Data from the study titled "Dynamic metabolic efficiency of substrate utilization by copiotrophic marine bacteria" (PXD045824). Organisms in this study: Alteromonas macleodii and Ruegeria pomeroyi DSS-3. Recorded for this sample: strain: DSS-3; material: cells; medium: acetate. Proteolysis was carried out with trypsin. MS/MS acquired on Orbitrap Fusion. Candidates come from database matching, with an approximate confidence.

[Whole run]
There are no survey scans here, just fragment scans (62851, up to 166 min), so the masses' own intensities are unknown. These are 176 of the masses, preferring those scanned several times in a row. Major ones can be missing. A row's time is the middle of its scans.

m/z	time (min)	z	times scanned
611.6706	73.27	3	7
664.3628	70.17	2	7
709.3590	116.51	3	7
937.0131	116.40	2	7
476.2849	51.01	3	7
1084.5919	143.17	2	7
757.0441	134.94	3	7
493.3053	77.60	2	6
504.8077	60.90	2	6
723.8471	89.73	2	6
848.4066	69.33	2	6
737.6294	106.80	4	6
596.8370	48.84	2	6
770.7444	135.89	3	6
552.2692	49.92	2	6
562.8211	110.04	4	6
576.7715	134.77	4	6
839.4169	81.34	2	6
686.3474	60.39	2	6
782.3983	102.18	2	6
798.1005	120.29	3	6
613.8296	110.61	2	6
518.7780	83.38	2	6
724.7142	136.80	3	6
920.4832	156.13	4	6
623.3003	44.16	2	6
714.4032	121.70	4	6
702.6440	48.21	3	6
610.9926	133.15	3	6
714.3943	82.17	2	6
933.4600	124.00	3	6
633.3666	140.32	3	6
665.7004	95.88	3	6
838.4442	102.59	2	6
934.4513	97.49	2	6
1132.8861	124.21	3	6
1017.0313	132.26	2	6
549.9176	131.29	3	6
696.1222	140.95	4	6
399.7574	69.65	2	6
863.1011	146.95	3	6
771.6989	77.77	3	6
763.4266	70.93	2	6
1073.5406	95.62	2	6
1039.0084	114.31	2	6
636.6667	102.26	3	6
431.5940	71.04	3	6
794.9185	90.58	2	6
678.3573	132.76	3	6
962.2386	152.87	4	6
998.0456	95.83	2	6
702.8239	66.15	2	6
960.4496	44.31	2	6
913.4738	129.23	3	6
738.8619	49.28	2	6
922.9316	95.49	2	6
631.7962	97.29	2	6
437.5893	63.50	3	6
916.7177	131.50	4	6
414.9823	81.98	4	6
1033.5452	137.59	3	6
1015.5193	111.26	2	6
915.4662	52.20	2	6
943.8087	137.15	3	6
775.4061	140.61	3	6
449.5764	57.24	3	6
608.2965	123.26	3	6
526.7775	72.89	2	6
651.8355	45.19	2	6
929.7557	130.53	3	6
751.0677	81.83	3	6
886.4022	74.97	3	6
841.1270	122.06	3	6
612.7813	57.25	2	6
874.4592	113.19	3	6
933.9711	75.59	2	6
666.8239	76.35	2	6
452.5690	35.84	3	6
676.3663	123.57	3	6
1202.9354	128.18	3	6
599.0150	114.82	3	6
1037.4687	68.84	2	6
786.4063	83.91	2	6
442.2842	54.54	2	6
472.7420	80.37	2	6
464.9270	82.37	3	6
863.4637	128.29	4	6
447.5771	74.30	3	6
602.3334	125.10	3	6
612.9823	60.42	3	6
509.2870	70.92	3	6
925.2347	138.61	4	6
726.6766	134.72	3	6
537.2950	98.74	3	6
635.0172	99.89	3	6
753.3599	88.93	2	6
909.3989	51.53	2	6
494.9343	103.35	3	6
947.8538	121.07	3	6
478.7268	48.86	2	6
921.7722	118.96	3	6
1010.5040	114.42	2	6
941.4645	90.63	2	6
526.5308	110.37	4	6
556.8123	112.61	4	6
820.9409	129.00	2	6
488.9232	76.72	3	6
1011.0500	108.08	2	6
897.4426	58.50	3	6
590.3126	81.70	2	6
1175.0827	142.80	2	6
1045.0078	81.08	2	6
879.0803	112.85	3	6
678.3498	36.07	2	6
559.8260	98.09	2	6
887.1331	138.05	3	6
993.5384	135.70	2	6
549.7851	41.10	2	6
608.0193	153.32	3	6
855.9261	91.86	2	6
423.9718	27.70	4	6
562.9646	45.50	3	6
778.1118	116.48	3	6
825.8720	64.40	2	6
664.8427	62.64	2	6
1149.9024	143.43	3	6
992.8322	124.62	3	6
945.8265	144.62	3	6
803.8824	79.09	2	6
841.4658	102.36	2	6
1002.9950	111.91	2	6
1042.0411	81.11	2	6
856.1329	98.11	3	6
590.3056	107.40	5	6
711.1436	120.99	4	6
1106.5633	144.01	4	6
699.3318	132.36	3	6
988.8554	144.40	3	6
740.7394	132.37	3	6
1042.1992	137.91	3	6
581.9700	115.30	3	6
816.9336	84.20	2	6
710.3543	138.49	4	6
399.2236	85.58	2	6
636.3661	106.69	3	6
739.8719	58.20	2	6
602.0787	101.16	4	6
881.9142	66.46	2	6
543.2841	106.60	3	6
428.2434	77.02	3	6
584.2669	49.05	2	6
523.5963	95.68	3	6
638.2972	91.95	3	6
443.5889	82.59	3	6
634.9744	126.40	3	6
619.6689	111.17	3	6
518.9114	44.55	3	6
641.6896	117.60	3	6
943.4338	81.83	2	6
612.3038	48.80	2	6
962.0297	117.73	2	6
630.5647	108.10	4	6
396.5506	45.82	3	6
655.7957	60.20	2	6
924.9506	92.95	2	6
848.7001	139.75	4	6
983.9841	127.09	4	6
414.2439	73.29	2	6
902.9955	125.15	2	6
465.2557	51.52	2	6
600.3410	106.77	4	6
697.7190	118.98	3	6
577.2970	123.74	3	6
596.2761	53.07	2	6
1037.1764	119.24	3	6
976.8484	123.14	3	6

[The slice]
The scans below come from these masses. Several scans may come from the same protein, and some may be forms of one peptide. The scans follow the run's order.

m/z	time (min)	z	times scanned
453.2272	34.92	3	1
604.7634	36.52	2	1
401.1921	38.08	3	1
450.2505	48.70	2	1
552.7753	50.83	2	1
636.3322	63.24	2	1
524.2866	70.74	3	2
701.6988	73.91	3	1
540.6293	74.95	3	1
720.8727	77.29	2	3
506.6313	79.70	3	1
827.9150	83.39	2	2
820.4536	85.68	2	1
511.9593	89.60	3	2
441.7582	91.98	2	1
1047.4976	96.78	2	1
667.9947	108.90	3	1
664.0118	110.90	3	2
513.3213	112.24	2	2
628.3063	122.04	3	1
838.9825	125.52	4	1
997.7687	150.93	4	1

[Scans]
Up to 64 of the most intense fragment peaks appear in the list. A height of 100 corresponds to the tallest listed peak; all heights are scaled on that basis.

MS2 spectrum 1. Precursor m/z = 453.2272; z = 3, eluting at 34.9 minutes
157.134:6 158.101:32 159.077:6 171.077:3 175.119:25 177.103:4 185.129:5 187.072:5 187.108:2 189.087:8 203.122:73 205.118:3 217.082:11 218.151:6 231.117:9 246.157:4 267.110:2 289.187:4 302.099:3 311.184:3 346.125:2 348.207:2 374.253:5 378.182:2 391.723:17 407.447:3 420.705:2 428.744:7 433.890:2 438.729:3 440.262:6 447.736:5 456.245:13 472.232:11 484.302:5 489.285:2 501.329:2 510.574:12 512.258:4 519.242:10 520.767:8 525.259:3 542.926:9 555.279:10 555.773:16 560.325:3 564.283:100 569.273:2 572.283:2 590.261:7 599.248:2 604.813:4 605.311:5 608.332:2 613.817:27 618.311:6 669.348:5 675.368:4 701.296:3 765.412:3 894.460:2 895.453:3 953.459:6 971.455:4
Peak identities: 175.119 (y1 +R), 501.329 (y4 +GLR), 348.207 (y6^2+ +GH), 391.723 (y7^2+ +S), 456.245 (y8^2+ +E), 520.767 (y9^2+ +E), 564.283 (y10^2+ +S), 613.817 (y11^2+ +V), 231.117 (b2 +MV), 484.302 (y4-17), 311.184 (y5-17^2+), 765.412 (y7-17), 894.460 (y8-17), 447.736 (y8-17^2+), 512.258 (y9-17^2+), 555.279 (y10-18^2+), 555.773 (y10-17^2+), 604.813 (y11-18^2+), 203.122 (a2), 187.108 (int. VS), 189.087 (int. SE-28), 217.082 (int. SE), 346.125 (int. SEE), 605.311 (y11-18^2+ isotope)
Proposed peptide: MVSEESGHGLRR - near certain, 99%

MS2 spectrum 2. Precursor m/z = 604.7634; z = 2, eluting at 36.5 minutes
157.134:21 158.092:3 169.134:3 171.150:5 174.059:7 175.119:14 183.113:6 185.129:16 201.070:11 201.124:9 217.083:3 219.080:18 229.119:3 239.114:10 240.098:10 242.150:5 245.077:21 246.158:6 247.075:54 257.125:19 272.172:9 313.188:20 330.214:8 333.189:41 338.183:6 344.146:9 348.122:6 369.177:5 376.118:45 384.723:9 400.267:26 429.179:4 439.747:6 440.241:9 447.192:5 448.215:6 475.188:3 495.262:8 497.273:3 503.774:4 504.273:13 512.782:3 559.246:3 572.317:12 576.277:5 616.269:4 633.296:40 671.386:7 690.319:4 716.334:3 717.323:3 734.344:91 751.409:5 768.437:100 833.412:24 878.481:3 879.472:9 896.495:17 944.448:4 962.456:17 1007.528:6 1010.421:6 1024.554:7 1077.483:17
Peak identities: 175.119 (y1 +R), 333.189 (y3 +GT), 448.215 (y4 +D), 576.277 (y5 +Q), 633.296 (y6 +G), 734.344 (y7 +T), 833.412 (y8 +V), 962.456 (y9 +E), 1077.483 (y10 +D), 247.075 (b2 +MD), 376.118 (b3 +E), 475.188 (b4 +V), 158.092 (y1-17), 559.246 (y5-17), 616.269 (y6-17), 716.334 (y7-18), 717.323 (y7-17), 944.448 (y9-18), 219.080 (a2), 348.122 (a3), 447.192 (a4), 183.113 (int. VT-18), 201.124 (int. VT), 217.083 (int. DE-28), 229.119 (int. EV), 245.077 (int. DE), 344.146 (int. DEV)
Proposed peptide: MDEVTGQDGTR - near certain, 99%
Probable co-eluting peptide: ALQQPVGDKPR/2 at m/z 604.84, with 185.129 (b2), 272.172 (y2), 313.188 (b3), 400.267 (y3), 572.317 (y5), 671.386 (y6), 768.437 (y7), 896.495 (y8), 1024.554 (y9)

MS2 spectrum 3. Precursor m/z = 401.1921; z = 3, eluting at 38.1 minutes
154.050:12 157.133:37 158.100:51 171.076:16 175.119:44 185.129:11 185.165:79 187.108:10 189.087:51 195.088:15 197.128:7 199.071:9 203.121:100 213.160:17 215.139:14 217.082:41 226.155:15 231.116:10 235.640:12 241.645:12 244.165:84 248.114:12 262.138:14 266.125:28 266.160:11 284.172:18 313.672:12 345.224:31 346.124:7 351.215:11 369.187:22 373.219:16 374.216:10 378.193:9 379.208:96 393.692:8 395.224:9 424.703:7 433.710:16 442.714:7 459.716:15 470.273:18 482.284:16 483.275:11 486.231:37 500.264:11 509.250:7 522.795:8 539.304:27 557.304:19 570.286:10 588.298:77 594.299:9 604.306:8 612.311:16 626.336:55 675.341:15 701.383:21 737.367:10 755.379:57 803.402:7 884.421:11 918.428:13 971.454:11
Relative to scan 1, the neutral mass is about 156.11 Da lighter. Recurring here: that scan's b2 and y1. Moved by the same mass, divided by the ion's charge: scan 1's y4 to 345.224 (y3 here), y7^2+ to 313.672 (y6^2+ here), y8^2+ to 378.193 (y7^2+ here), y9^2+ to 442.714 (y8^2+ here), y10^2+ to 486.231 (y9^2+ here).
Peak identities: 175.119 (y1 +R), 345.224 (y3 +GL), 482.284 (y4 +H), 241.645 (y4^2+), 539.304 (y5 +G), 626.336 (y6 +S), 313.672 (y6^2+), 755.379 (y7 +E), 378.193 (y7^2+), 884.421 (y8 +E), 442.714 (y8^2+), 971.454 (y9 +S), 486.231 (y9^2+), 231.116 (b2 +MV), 737.367 (y7-18), 369.187 (y7-18^2+), 433.710 (y8-18^2+), 203.121 (a2), 346.124 (int. SEE)
Proposed peptide: MVSEESGHGLR - near certain, 99%

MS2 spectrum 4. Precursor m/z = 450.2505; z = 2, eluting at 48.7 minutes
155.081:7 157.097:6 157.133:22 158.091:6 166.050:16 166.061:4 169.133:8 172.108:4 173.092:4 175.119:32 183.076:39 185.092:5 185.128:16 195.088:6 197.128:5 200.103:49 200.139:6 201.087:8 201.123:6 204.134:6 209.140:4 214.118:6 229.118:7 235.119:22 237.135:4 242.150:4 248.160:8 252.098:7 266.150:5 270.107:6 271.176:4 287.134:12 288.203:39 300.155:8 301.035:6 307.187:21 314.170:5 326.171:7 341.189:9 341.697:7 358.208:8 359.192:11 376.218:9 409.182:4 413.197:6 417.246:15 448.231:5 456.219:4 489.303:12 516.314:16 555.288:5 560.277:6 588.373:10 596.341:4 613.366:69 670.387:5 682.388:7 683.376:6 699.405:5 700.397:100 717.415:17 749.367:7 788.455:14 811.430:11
Peak identities: 175.119 (y1 +R), 288.203 (y2 +L), 417.246 (y3 +E), 516.314 (y4 +V), 613.366 (y5 +P), 307.187 (y5^2+), 700.397 (y6 +S), 200.103 (b2 +AQ), 287.134 (b3 +S), 158.091 (y1-17), 271.176 (y2-17), 596.341 (y5-17), 682.388 (y6-18), 683.376 (y6-17), 341.697 (y6-18^2+), 811.430 (y7-17), 183.076 (b2-17), 270.107 (b3-17), 172.108 (a2), 157.097 (int. SP-28), 169.133 (int. PV-28), 185.092 (int. SP), 197.128 (int. PV), 201.123 (int. VE-28), 229.118 (int. VE), 326.171 (int. PVE)
Proposed peptide: AQSPVELR - near certain, 99%

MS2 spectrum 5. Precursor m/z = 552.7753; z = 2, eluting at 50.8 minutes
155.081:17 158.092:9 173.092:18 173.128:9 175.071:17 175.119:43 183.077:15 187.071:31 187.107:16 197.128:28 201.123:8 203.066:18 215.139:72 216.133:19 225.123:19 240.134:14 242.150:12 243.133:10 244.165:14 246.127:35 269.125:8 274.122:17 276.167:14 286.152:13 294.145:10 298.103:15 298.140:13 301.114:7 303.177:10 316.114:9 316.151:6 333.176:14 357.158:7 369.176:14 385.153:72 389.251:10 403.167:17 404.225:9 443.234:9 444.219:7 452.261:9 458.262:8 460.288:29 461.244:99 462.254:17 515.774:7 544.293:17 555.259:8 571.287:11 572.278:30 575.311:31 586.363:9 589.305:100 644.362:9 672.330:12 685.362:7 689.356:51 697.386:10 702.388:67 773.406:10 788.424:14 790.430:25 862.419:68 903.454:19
Peak identities: 175.119 (y1 +R), 303.177 (y2 +Q), 404.225 (y3 +T), 461.244 (y4 +G), 589.305 (y5 +Q), 702.388 (y6 +L), 862.419 (y7 +C[Carbamidomethyl]), 243.133 (b2 +EL), 403.167 (b3 +C[Carbamidomethyl]), 158.092 (y1-17), 286.152 (y2-17), 443.234 (y4-18), 444.219 (y4-17), 572.278 (y5-17), 685.362 (y6-17), 225.123 (b2-18), 385.153 (b3-18), 215.139 (a2), 242.150 (int. LQ), 246.127 (int. LC[Carbamidomethyl]-28), 274.122 (int. LC[Carbamidomethyl])
Proposed peptide: ELC[Carbamidomethyl]LQGTQR - near certain, 99%
Probable co-eluting peptide: EADVNDALTR/2 at m/z 552.27, with 276.167 (y2), 316.114 (b3), 389.251 (y3), 460.288 (y4), 575.311 (y5), 689.356 (y6), 788.424 (y7), 903.454 (y8)

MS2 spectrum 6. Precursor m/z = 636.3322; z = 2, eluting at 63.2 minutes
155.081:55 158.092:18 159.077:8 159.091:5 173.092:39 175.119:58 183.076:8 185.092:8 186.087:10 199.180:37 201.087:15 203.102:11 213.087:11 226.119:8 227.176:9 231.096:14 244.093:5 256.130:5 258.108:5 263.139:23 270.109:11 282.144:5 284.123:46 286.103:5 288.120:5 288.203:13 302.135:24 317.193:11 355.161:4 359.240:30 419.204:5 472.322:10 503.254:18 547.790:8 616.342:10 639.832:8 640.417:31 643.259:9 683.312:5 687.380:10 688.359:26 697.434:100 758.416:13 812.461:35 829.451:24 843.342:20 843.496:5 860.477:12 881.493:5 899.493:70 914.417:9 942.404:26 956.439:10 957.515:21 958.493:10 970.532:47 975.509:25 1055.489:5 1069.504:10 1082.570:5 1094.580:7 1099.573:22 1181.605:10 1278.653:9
Peak identities: 175.119 (y1 +R), 288.203 (y2 +L), 359.240 (y3 +A), 472.322 (y4 +I), 640.417 (y6 +PA), 697.434 (y7 +G), 812.461 (y8 +D), 899.493 (y9 +S), 970.532 (y10 +A), 1099.573 (y11 +E), 173.092 (b2 +AT), 302.135 (b3 +E), 158.092 (y1-17), 155.081 (b2-18), 284.123 (b3-18), 355.161 (b4-18), 159.077 (int. AS), 183.076 (int. EA-18), 201.087 (int. EA), 203.102 (int. TE-28), 213.087 (int. TE-18), 226.119 (int. GPA), 231.096 (int. TE), 270.109 (int. DGP), 288.120 (int. EAS)
Proposed peptide: ATEASDGPAIALR - near certain, 99%

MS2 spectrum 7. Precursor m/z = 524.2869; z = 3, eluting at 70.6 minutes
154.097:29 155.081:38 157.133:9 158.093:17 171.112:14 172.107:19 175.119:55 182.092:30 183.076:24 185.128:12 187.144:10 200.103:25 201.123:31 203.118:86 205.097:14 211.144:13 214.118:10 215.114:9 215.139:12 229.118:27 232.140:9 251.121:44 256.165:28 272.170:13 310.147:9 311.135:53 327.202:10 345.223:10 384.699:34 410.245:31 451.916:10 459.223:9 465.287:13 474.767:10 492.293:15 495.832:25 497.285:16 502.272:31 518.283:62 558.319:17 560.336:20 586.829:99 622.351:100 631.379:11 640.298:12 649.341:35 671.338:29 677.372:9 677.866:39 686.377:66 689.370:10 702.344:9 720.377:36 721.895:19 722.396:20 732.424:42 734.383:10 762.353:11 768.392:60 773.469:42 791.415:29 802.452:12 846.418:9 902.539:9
Peak identities: 175.119 (y1 +R), 232.140 (y2 +G), 345.223 (y3 +L), 492.293 (y4 +F), 773.469 (y7 +PAL), 465.287 (y8^2+ +R), 558.319 (y10^2+ +GE), 586.829 (y11^2+ +G), 622.351 (y12^2+ +A), 686.377 (y13^2+ +Q), 721.895 (y14^2+ +A), 200.103 (b2 +QA), 158.093 (y1-17), 215.114 (y2-17), 677.372 (y13-18^2+), 677.866 (y13-17^2+), 182.092 (b2-18), 183.076 (b2-17), 310.147 (b3-18), 311.135 (b3-17), 172.107 (a2), 518.283 (p-18^3+), 157.133 (int. AL-28), 171.112 (int. LG), 185.128 (int. AL), 722.396 (y14^2+ isotope)
Proposed peptide: QAQAGGERPALFLGR - near certain, 99%
Probable co-eluting peptide: AALAAFGGVNR/2 at m/z 523.79, with 256.165 (b3), 327.202 (b4), 502.272 (y5), 649.341 (y6), 720.377 (y7), 791.415 (y8)

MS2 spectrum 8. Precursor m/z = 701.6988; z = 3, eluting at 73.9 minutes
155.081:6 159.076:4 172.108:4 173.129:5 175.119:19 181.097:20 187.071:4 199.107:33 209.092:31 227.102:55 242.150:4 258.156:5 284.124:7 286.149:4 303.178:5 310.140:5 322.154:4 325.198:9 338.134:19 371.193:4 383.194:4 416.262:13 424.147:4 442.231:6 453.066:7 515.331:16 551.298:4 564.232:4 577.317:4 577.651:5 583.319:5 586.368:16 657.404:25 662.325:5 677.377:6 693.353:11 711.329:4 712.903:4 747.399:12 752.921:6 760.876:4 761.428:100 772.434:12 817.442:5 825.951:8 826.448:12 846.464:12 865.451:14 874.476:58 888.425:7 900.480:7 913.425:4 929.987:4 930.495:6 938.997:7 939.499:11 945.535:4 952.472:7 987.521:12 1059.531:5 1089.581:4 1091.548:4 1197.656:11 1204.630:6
Peak identities: 175.119 (y1 +R), 303.178 (y2 +Q), 416.262 (y3 +L), 515.331 (y4 +V), 586.368 (y5 +A), 657.404 (y6 +A), 772.434 (y7 +D), 987.521 (y10 +SGA), 1197.656 (y12 +PL), 677.377 (y13^2+ +R), 712.903 (y14^2+ +A), 761.428 (y15^2+ +P), 825.951 (y16^2+ +E), 874.476 (y17^2+ +P), 583.319 (y17^3+), 938.997 (y18^2+ +E), 227.102 (b2 +EP), 286.149 (y2-17), 826.448 (y8-17), 442.231 (y9-17^2+), 752.921 (y15-17^2+), 817.442 (y16-17^2+), 929.987 (y18-18^2+), 209.092 (b2-18), 338.134 (b3-18), 564.232 (b5-18), 888.425 (b8-18), 199.107 (a2), 159.076 (int. AD-28), 187.071 (int. AD), 242.150 (int. LQ), 325.198 (int. PAR), 930.495 (y18-18^2+ isotope), 939.499 (y18^2+ isotope)
Proposed peptide: EPEPEPARPLSGADAAVLQR - near certain, 99%

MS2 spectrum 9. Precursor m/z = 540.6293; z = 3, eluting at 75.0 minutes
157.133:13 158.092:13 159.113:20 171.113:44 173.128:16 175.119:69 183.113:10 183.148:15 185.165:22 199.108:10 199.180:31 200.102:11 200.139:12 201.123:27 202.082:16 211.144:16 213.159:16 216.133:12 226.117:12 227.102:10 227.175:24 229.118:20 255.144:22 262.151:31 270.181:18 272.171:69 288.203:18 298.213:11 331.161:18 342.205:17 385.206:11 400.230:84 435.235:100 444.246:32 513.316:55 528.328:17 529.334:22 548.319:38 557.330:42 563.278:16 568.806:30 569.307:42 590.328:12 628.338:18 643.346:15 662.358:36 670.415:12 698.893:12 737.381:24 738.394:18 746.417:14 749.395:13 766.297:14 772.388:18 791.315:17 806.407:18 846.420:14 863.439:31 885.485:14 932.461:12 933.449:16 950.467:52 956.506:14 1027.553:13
Peak identities: 175.119 (y1 +R), 272.171 (y2 +P), 435.235 (y3 +Y), 548.319 (y4 +I), 662.358 (y5 +N), 749.395 (y6 +S), 806.407 (y7 +G), 863.439 (y8 +G), 950.467 (y9 +S), 216.133 (b2 +SK), 331.161 (b3 +D), 444.246 (b4 +L), 557.330 (b5 +I), 670.415 (b6 +I), 158.092 (y1-17), 255.144 (y2-17), 846.420 (y8-17), 932.461 (y9-18), 933.449 (y9-17), 199.108 (b2-17), 529.334 (a5), 173.128 (int. IS-28), 183.113 (int. IS-18), 199.180 (int. LI-28), 201.123 (int. IS), 202.082 (int. SN), 227.175 (int. LI), 229.118 (int. DL), 342.205 (int. DLI)
Proposed peptide: SKDLIISGGSNIYPR - near certain, 99%

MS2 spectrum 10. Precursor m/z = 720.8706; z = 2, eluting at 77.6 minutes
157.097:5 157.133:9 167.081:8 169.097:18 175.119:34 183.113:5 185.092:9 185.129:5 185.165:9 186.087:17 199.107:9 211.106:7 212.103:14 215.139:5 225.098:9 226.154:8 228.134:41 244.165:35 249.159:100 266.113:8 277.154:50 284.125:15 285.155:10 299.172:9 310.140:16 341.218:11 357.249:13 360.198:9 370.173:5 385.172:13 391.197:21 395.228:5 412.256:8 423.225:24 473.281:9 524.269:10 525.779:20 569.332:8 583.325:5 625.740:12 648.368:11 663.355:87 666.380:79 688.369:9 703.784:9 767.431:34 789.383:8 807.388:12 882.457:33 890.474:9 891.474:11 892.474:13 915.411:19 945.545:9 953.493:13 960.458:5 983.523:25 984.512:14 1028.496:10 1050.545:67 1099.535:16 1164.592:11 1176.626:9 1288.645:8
Peak identities: 244.165 (y2 +PK), 357.249 (y3 +L), 569.332 (y5 +PD), 666.380 (y6 +P), 767.431 (y7 +T), 882.457 (y8 +D), 953.493 (y9 +A), 1050.545 (y10 +P), 525.779 (y10^2+), 1164.592 (y11 +N), 277.154 (b2 +YL), 391.197 (b3 +N), 226.154 (y2-18), 648.368 (y6-18), 249.159 (a2), 169.097 (int. PA), 199.107 (int. TP), 212.103 (int. NP), 228.134 (int. LN), 284.125 (int. PAD), 310.140 (int. PPD), 385.172 (int. PADT), 423.225 (int. PPDL)
Proposed peptide: YLNPADTPPDLPK - near certain, 99%

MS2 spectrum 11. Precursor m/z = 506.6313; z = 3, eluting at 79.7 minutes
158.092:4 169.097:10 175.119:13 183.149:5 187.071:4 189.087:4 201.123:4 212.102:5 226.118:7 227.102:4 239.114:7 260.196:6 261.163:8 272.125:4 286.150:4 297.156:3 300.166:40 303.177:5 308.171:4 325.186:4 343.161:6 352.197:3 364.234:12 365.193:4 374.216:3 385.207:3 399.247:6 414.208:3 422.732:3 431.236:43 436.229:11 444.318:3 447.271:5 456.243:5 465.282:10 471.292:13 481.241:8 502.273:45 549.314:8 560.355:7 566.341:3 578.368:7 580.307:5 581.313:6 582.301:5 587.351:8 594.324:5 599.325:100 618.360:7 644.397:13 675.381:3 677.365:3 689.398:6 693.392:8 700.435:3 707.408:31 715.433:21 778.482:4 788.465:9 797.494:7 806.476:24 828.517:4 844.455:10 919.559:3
Peak identities: 175.119 (y1 +R), 303.177 (y3 +GA), 374.216 (y4 +A), 431.236 (y5 +G), 502.273 (y6 +A), 599.325 (y7 +P), 300.166 (y7^2+), 364.234 (b3 +LIH), 465.282 (b4 +T), 578.368 (b5 +L), 707.408 (b6 +E), 806.476 (b7 +V), 919.559 (b8 +L), 158.092 (y1-17), 286.150 (y3-17), 414.208 (y5-17), 582.301 (y7-17), 447.271 (b4-18), 560.355 (b5-18), 689.398 (b6-18), 788.465 (b7-18), 778.482 (a7), 169.097 (int. PA), 226.118 (int. PAG), 239.114 (int. HT), 297.156 (int. PAGA), 352.197 (int. IHT), 481.241 (int. HTLE)
Proposed peptide: LIHTLEVLPAGAGAR - near certain, 99%
Probable co-eluting peptide: AVHGALQPEFPNLK/3 at m/z 507.61, with 260.196 (y2), 308.171 (b3), 365.193 (b4), 436.229 (b5), 471.292 (y4), 549.314 (b6), 618.360 (y5), 844.455 (y7)

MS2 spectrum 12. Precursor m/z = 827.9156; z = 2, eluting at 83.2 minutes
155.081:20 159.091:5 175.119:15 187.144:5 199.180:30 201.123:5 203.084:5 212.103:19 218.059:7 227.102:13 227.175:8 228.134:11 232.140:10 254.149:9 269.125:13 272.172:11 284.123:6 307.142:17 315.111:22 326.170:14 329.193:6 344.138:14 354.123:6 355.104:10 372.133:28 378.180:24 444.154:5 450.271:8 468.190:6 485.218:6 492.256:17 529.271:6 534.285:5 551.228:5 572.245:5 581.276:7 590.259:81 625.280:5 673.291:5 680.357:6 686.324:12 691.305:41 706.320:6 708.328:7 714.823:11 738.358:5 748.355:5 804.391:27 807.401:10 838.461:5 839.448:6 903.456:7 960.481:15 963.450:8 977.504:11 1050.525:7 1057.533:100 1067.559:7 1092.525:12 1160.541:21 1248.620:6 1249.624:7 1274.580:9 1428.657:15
Peak identities: 175.119 (y1 +R), 686.324 (y13^2+), 977.504 (b10)
Proposed peptide: IVAETSGFTAAMVMAR - toss-up, 45%
Probable co-eluting peptide: MATTGVDGIVTDYPGR/2 at m/z 826.90, with 203.084 (b2), 232.140 (y2), 329.193 (y3), 492.256 (y4), 708.328 (y6), 807.401 (y7), 1092.525 (y10), 1248.620 (y12)

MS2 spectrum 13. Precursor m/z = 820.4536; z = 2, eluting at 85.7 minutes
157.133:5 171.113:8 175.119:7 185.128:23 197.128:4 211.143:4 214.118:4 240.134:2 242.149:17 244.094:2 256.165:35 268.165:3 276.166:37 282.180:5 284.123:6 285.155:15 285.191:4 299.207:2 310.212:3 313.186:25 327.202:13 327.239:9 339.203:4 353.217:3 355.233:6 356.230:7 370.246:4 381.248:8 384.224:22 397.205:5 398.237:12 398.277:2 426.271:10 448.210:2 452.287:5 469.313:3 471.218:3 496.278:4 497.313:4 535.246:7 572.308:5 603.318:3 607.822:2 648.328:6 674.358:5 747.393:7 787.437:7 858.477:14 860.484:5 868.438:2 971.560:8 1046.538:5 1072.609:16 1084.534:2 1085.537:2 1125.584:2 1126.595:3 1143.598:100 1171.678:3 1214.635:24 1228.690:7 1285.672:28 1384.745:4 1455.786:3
Peak identities: 175.119 (y1 +R), 276.166 (y2 +T), 448.210 (y4 +GD), 535.246 (y5 +S), 648.328 (y6 +I), 747.393 (y7 +V), 860.484 (y8 +I), 1046.538 (y10 +GE), 1143.598 (y11 +P), 572.308 (y11^2+), 1214.635 (y12 +A), 607.822 (y12^2+), 1285.672 (y13 +A), 1384.745 (y14 +V), 1455.786 (y15 +A), 185.128 (b2 +IA), 256.165 (b3 +A), 355.233 (b4 +V), 426.271 (b5 +A), 497.313 (b6 +A), 1125.584 (y11-18), 157.133 (a2), 327.239 (a4), 398.277 (a5), 469.313 (a6), 240.134 (int. AAP), 242.149 (int. AAV), 284.123 (int. PGE), 313.186 (int. AAVA), 339.203 (int. VAAP), 397.205 (int. PGEI), 496.278 (int. PGEIV)
Proposed peptide: IAAVAAPGEIVISGDTR - near certain, 99%
Probable co-eluting peptide: VADQGVTIAIANSGGLR/2 at m/z 821.45, with 171.113 (b2), 471.218 (b5), 603.318 (y6), 674.358 (y7), 787.437 (y8), 858.477 (y9), 971.560 (y10), 1072.609 (y11), 1171.678 (y12)

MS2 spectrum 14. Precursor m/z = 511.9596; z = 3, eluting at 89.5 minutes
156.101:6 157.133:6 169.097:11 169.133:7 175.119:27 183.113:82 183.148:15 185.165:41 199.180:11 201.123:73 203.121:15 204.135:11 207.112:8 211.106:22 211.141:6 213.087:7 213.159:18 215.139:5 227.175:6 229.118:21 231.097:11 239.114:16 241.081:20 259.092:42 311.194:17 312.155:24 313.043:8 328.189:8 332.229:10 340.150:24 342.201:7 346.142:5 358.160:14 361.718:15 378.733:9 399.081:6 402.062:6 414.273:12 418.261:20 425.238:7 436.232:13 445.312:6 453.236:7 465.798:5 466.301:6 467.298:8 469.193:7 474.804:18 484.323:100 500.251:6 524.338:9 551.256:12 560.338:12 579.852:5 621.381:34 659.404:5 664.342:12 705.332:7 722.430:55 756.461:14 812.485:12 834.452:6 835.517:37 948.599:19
Peak identities: 175.119 (y1 +R), 484.323 (y4 +PLV), 621.381 (y5 +H), 311.194 (y5^2+), 722.430 (y6 +T), 361.718 (y6^2+), 835.517 (y7 +L), 418.261 (y7^2+), 948.599 (y8 +L), 474.804 (y8^2+), 524.338 (y9^2+ +V), 229.118 (b2 +EV), 358.160 (b3 +E), 467.298 (y4-17), 465.798 (y8-18^2+), 579.852 (y10-18^2+), 211.106 (b2-18), 340.150 (b3-18), 469.193 (b4-18), 201.123 (a2), 185.165 (int. VL-28), 199.180 (int. LL-28), 213.159 (int. VL), 215.139 (int. LT), 227.175 (int. LL), 231.097 (int. EE-28), 239.114 (int. TH), 241.081 (int. EE-18), 259.092 (int. EE), 342.201 (int. EVL), 466.301 (y8-18^2+ isotope)
Proposed peptide: EVEEVLLTHPLVR - near certain, 99%

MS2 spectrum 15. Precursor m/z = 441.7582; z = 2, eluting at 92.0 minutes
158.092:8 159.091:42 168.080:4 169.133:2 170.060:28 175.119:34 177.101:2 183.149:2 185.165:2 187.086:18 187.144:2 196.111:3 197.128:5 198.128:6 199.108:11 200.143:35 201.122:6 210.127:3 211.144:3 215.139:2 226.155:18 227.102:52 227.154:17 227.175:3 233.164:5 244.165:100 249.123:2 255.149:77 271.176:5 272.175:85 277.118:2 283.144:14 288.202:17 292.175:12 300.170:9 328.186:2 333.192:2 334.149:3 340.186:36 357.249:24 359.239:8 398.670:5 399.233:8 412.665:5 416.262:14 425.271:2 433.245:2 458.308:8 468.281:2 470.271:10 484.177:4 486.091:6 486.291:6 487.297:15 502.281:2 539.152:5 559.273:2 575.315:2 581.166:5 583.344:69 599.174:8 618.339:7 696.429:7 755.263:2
Peak identities: 244.165 (y2 +PK), 357.249 (y3 +L), 486.291 (y4 +E), 583.344 (y5 +P), 292.175 (y5^2+), 696.429 (y6 +L), 300.170 (b2 +WL), 226.155 (y2-18), 468.281 (y4-18), 272.175 (a2), 433.245 (p-17^2+), 340.186 (int. LPE), 159.091 (immonium W)
Proposed peptide: WLPELPK - near certain, 99%

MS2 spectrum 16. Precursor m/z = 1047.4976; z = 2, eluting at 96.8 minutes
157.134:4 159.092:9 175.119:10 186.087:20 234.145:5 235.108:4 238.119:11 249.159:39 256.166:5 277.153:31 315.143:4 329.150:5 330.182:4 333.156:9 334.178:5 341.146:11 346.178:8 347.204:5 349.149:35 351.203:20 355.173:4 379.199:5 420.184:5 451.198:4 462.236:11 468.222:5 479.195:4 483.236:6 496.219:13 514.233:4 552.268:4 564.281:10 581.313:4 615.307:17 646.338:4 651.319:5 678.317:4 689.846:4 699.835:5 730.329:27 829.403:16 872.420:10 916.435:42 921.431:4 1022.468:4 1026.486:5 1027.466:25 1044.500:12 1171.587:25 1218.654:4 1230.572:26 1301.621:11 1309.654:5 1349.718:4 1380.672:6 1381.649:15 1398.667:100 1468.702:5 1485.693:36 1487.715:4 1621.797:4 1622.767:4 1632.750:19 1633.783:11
Peak identities: no assignments
Proposed peptide: unidentified

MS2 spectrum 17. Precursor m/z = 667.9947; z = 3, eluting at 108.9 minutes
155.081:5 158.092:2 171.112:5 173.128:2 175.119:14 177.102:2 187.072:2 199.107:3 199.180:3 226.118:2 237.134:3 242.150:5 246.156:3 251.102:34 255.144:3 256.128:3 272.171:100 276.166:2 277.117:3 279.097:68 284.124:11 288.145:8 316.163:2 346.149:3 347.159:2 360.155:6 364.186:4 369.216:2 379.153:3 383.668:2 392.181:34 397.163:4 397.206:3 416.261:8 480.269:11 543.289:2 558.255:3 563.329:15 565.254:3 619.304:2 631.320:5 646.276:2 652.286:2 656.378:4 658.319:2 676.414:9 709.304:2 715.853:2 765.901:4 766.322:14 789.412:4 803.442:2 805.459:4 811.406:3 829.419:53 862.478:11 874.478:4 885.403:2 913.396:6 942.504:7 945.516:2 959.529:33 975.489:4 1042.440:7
Peak identities: 175.119 (y1 +R), 246.156 (y2 +A), 416.261 (y4 +GL), 563.329 (y5 +F), 676.414 (y6 +I), 805.459 (y7 +E), 862.478 (y8 +G), 959.529 (y9 +P), 480.269 (y9^2+), 237.134 (b2 +HV), 397.163 (b3 +C[Carbamidomethyl]), 565.254 (b5 +PA), 652.286 (b6 +S), 709.304 (b7 +G), 766.322 (b8 +G), 383.668 (b8^2+), 913.396 (b9 +F), 1042.440 (b10 +E), 158.092 (y1-17), 942.504 (y9-17), 379.153 (b3-18), 346.149 (b7-18^2+), 885.403 (a9), 242.150 (int. GLA), 256.128 (int. PAS), 284.124 (int. EPG), 397.206 (int. PGEI)
Proposed peptide: HVC[Carbamidomethyl]PASGGFEPGEIFGLAR isolated at M+1 - near certain, 99%

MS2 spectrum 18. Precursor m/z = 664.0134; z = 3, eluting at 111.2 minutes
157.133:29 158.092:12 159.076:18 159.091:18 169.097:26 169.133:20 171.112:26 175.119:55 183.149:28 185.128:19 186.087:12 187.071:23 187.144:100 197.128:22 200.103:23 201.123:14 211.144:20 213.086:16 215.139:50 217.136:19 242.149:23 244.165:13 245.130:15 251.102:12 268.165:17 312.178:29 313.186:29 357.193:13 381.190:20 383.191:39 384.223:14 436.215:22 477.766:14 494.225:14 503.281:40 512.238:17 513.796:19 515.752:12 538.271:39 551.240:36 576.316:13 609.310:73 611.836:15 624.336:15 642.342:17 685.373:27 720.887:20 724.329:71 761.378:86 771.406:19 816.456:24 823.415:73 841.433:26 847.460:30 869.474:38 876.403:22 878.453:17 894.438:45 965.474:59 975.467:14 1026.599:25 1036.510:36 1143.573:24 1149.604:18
Peak identities: 175.119 (y1 +R), 312.178 (y2 +H), 538.271 (y4 +PE), 609.310 (y5 +A), 724.329 (y6 +D), 823.415 (y7 +V), 894.438 (y8 +A), 965.474 (y9 +A), 1036.510 (y10 +A), 1149.604 (y11 +L), 642.342 (b6), 841.433 (b8 +AQ), 158.092 (y1-17), 512.238 (b5-17), 624.336 (b6-18), 242.149 (int. AAV), 313.186 (int. IAQ), 383.191 (int. VDAP), 384.223 (int. AQLA)
Proposed peptide: QEGLTIAQLAAAVDAPEHR - near certain, 99%
Probable co-eluting peptide: AISELGIYPAVDPLDSSSR/3 at m/z 664.01, with 185.128 (b2), 436.215 (y4), 551.240 (y5), 761.378 (y7), 876.403 (y8), 975.467 (y9)

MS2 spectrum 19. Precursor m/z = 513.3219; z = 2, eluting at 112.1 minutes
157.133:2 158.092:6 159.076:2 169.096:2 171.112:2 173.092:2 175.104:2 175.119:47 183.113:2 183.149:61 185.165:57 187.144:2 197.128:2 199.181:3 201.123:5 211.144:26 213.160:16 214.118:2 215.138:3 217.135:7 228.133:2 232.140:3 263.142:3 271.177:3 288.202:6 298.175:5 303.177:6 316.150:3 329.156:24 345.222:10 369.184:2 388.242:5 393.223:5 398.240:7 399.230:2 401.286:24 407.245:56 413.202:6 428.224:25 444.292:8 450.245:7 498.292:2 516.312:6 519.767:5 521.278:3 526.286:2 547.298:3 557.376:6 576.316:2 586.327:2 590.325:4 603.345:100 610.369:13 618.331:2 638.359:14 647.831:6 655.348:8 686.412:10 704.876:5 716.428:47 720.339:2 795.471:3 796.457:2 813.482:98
Peak identities: 175.119 (y1 +R), 288.202 (y2 +L), 401.286 (y3 +L), 516.312 (y4 +D), 603.345 (y5 +S), 716.428 (y6 +L), 813.482 (y7 +P), 407.245 (y7^2+), 213.160 (b2 +VL), 158.092 (y1-17), 271.177 (y2-17), 795.471 (y7-18), 796.457 (y7-17), 398.240 (y7-18^2+), 185.165 (a2), 183.113 (int. LS-18), 183.149 (int. LP-28), 201.123 (int. LS), 211.144 (int. LP), 298.175 (int. PLS), 316.150 (int. LSD), 413.202 (int. PLSD), 526.286 (int. PLSDL)
Proposed peptide: VLPLSDLLR - near certain, 99%
Probable co-eluting peptide: RGDVPIVSALSTLAYDGRR/4 at m/z 512.28, with 329.156 (b3), 388.242 (y3), 428.224 (b4), 638.359 (b6)

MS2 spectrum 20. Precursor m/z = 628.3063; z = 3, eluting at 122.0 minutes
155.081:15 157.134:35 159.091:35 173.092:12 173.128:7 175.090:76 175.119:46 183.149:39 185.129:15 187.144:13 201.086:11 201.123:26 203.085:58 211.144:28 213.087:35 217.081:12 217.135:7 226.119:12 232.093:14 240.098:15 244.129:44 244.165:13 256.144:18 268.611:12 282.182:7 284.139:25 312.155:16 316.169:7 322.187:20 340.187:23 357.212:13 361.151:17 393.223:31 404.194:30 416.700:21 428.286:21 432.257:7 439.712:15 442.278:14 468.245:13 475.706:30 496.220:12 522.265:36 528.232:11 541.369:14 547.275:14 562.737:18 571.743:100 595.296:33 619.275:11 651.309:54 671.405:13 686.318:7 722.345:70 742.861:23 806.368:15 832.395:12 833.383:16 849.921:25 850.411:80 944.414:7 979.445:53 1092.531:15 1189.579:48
Peak identities: 175.119 (y1 +R), 322.187 (y2 +F), 393.223 (y3 +A), 522.265 (y4 +E), 651.309 (y5 +E), 722.345 (y6 +A), 850.411 (y7 +Q), 979.445 (y8 +E), 1092.531 (y9 +L), 1189.579 (y10 +P), 595.296 (y10^2+), 203.085 (b2 +AM), 316.169 (b3 +I), 832.395 (y7-18), 833.383 (y7-17), 416.700 (y7-18^2+), 175.090 (a2), 173.092 (int. AE-28), 173.128 (int. IS-28), 183.149 (int. PL-28), 201.086 (int. AE), 201.123 (int. IS), 211.144 (int. PL), 232.093 (int. SGS), 340.187 (int. PLE), 468.245 (int. PLEQ)
Proposed peptide: AMISGSFPLEQAEEAFR - near certain, 99%

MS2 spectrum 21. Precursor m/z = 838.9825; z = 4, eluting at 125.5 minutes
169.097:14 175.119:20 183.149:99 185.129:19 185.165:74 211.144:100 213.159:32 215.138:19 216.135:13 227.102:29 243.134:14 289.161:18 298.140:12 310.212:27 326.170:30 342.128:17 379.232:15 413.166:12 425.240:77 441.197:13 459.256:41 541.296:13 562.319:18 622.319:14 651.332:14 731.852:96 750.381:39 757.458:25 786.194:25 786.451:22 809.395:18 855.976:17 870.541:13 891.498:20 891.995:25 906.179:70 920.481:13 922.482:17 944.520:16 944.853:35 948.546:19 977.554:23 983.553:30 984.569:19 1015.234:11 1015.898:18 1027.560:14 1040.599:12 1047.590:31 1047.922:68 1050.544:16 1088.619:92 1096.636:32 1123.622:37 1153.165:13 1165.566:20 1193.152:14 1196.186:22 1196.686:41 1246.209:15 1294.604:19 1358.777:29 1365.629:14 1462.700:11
Peak identities: 175.119 (y1 +R), 757.458 (y7), 379.232 (y7^2+), 870.541 (y8 +L), 1096.636 (y10 +PE), 855.976 (y15^2+), 891.498 (y16^2+ +A), 983.553 (y18^2+ +AL), 1088.619 (y20^2+ +PI), 1196.186 (y22^2+ +SK), 1358.777 (y25^2+ +PEV), 906.179 (y25^3+), 944.520 (y26^3+ +D), 977.554 (y27^3+ +V), 1015.234 (y28^3+ +L), 1047.590 (y29^3+ +P), 213.159 (b2 +VL), 310.212 (b3 +P), 984.569 (b19-18^2+), 185.165 (a2), 326.170 (int. PEV), 342.128 (int. DPE), 425.240 (int. PLVD), 441.197 (int. VDPE), 541.296 (int. PEVSK), 651.332 (int. PLVDPE), 891.995 (y16^2+ isotope), 944.853 (y26^3+ isotope), 1047.922 (y29^3+ isotope), 1196.686 (y22^2+ isotope)
Proposed peptide: VLPLVDPEVSKPIALATLERDPELPTVTALR - very likely, 90%

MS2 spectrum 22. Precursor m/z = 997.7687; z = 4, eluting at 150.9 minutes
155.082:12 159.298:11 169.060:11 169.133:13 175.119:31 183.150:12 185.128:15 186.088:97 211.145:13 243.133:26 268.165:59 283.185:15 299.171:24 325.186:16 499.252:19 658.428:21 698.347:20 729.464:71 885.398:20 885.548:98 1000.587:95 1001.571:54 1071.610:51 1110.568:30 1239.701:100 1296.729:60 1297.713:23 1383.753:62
Peak identities: no assignments
Proposed peptide: unassigned

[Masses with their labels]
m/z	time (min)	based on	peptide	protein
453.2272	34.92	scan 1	MVSEESGHGLRR	Polyketide cyclase (V5UZ30)
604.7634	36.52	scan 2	MDEVTGQDGTR	Lysophospholipase (Q5LNL0)
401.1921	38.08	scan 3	MVSEESGHGLR	Polyketide cyclase (V5UZ30)
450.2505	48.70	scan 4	AQSPVELR	AMP-binding enzyme (Q5LUN9)
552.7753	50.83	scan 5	ELC[Carbamidomethyl]LQGTQR	idnD
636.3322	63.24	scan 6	ATEASDGPAIALR	Adenylate/guanylate cyclase (Q5LP73)
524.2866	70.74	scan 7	QAQAGGERPALFLGR	AMP-binding enzyme (Q5LUN9)
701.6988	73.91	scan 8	EPEPEPARPLSGADAAVLQR	Transcriptional regulator, AraC family (Q5LVS8)
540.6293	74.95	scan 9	SKDLIISGGSNIYPR	AMP-binding enzyme (Q5LUN9)
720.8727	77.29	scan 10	YLNPADTPPDLPK	Lysophospholipase (Q5LNL0)
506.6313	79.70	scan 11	LIHTLEVLPAGAGAR	Polyketide cyclase (V5UZ30)
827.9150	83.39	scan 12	IVAETSGFTAAMVMAR (only a guess)	Transcriptional regulator, LysR family (Q5LV70), if the peptide is right
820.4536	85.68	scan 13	IAAVAAPGEIVISGDTR	Adenylate/guanylate cyclase (Q5LP73)
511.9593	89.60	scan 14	EVEEVLLTHPLVR	AMP-binding enzyme (Q5LUN9)
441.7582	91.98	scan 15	WLPELPK	AMP-binding enzyme (Q5LUN9)
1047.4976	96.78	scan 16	not assigned	-
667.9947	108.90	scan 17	HVC[Carbamidomethyl]PASGGFEPGEIFGLAR isolated at M+1	AMP-binding enzyme (Q5LUN9)
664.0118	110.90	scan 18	QEGLTIAQLAAAVDAPEHR	Transcriptional regulator, AraC family (Q5LVS8)
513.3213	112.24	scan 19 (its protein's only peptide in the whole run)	VLPLSDLLR	Hydantoinase/oxoprolinase family protein (A0A9Q3ZP68) (rests on one peptide)
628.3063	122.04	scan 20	AMISGSFPLEQAEEAFR	idnD
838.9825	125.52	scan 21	VLPLVDPEVSKPIALATLERDPELPTVTALR	Transcriptional regulator, LysR family (Q5LV70)
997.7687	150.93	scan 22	not assigned	-

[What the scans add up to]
- Scans 1, 3 and 11: 3 peptides of Polyketide cyclase (SPO2652a, V5UZ30). These scans cover residues 110-136 of its 175 residues.
- Scans 2 and 10: 2 peptides of Lysophospholipase (SPO3193, Q5LNL0). These scans cover residues 73-83 and 109-121 of its 143 residues.
- Scans 4, 7, 9, 14, 15 and 17: 6 peptides of AMP-binding enzyme (SPO1014, Q5LUN9). These scans cover residues 10-24, 217-235, 331-338, 402-429 and 477-483 of its 502 residues.
- Scans 5 and 20: 2 peptides of L-idonate 5-dehydrogenase (idnD, Q5LQR4). These scans cover residues 285-293 and 315-331 of its 349 residues.
- Scans 6 and 13: 2 peptides of Adenylate/guanylate cyclase (SPO2977, Q5LP73). These scans cover residues 240-252 and 278-294 of its 329 residues.
- Scans 8 and 18: 2 peptides of Transcriptional regulator, AraC family (SPO0618, Q5LVS8). These scans cover residues 215-234 and 246-264 of its 348 residues.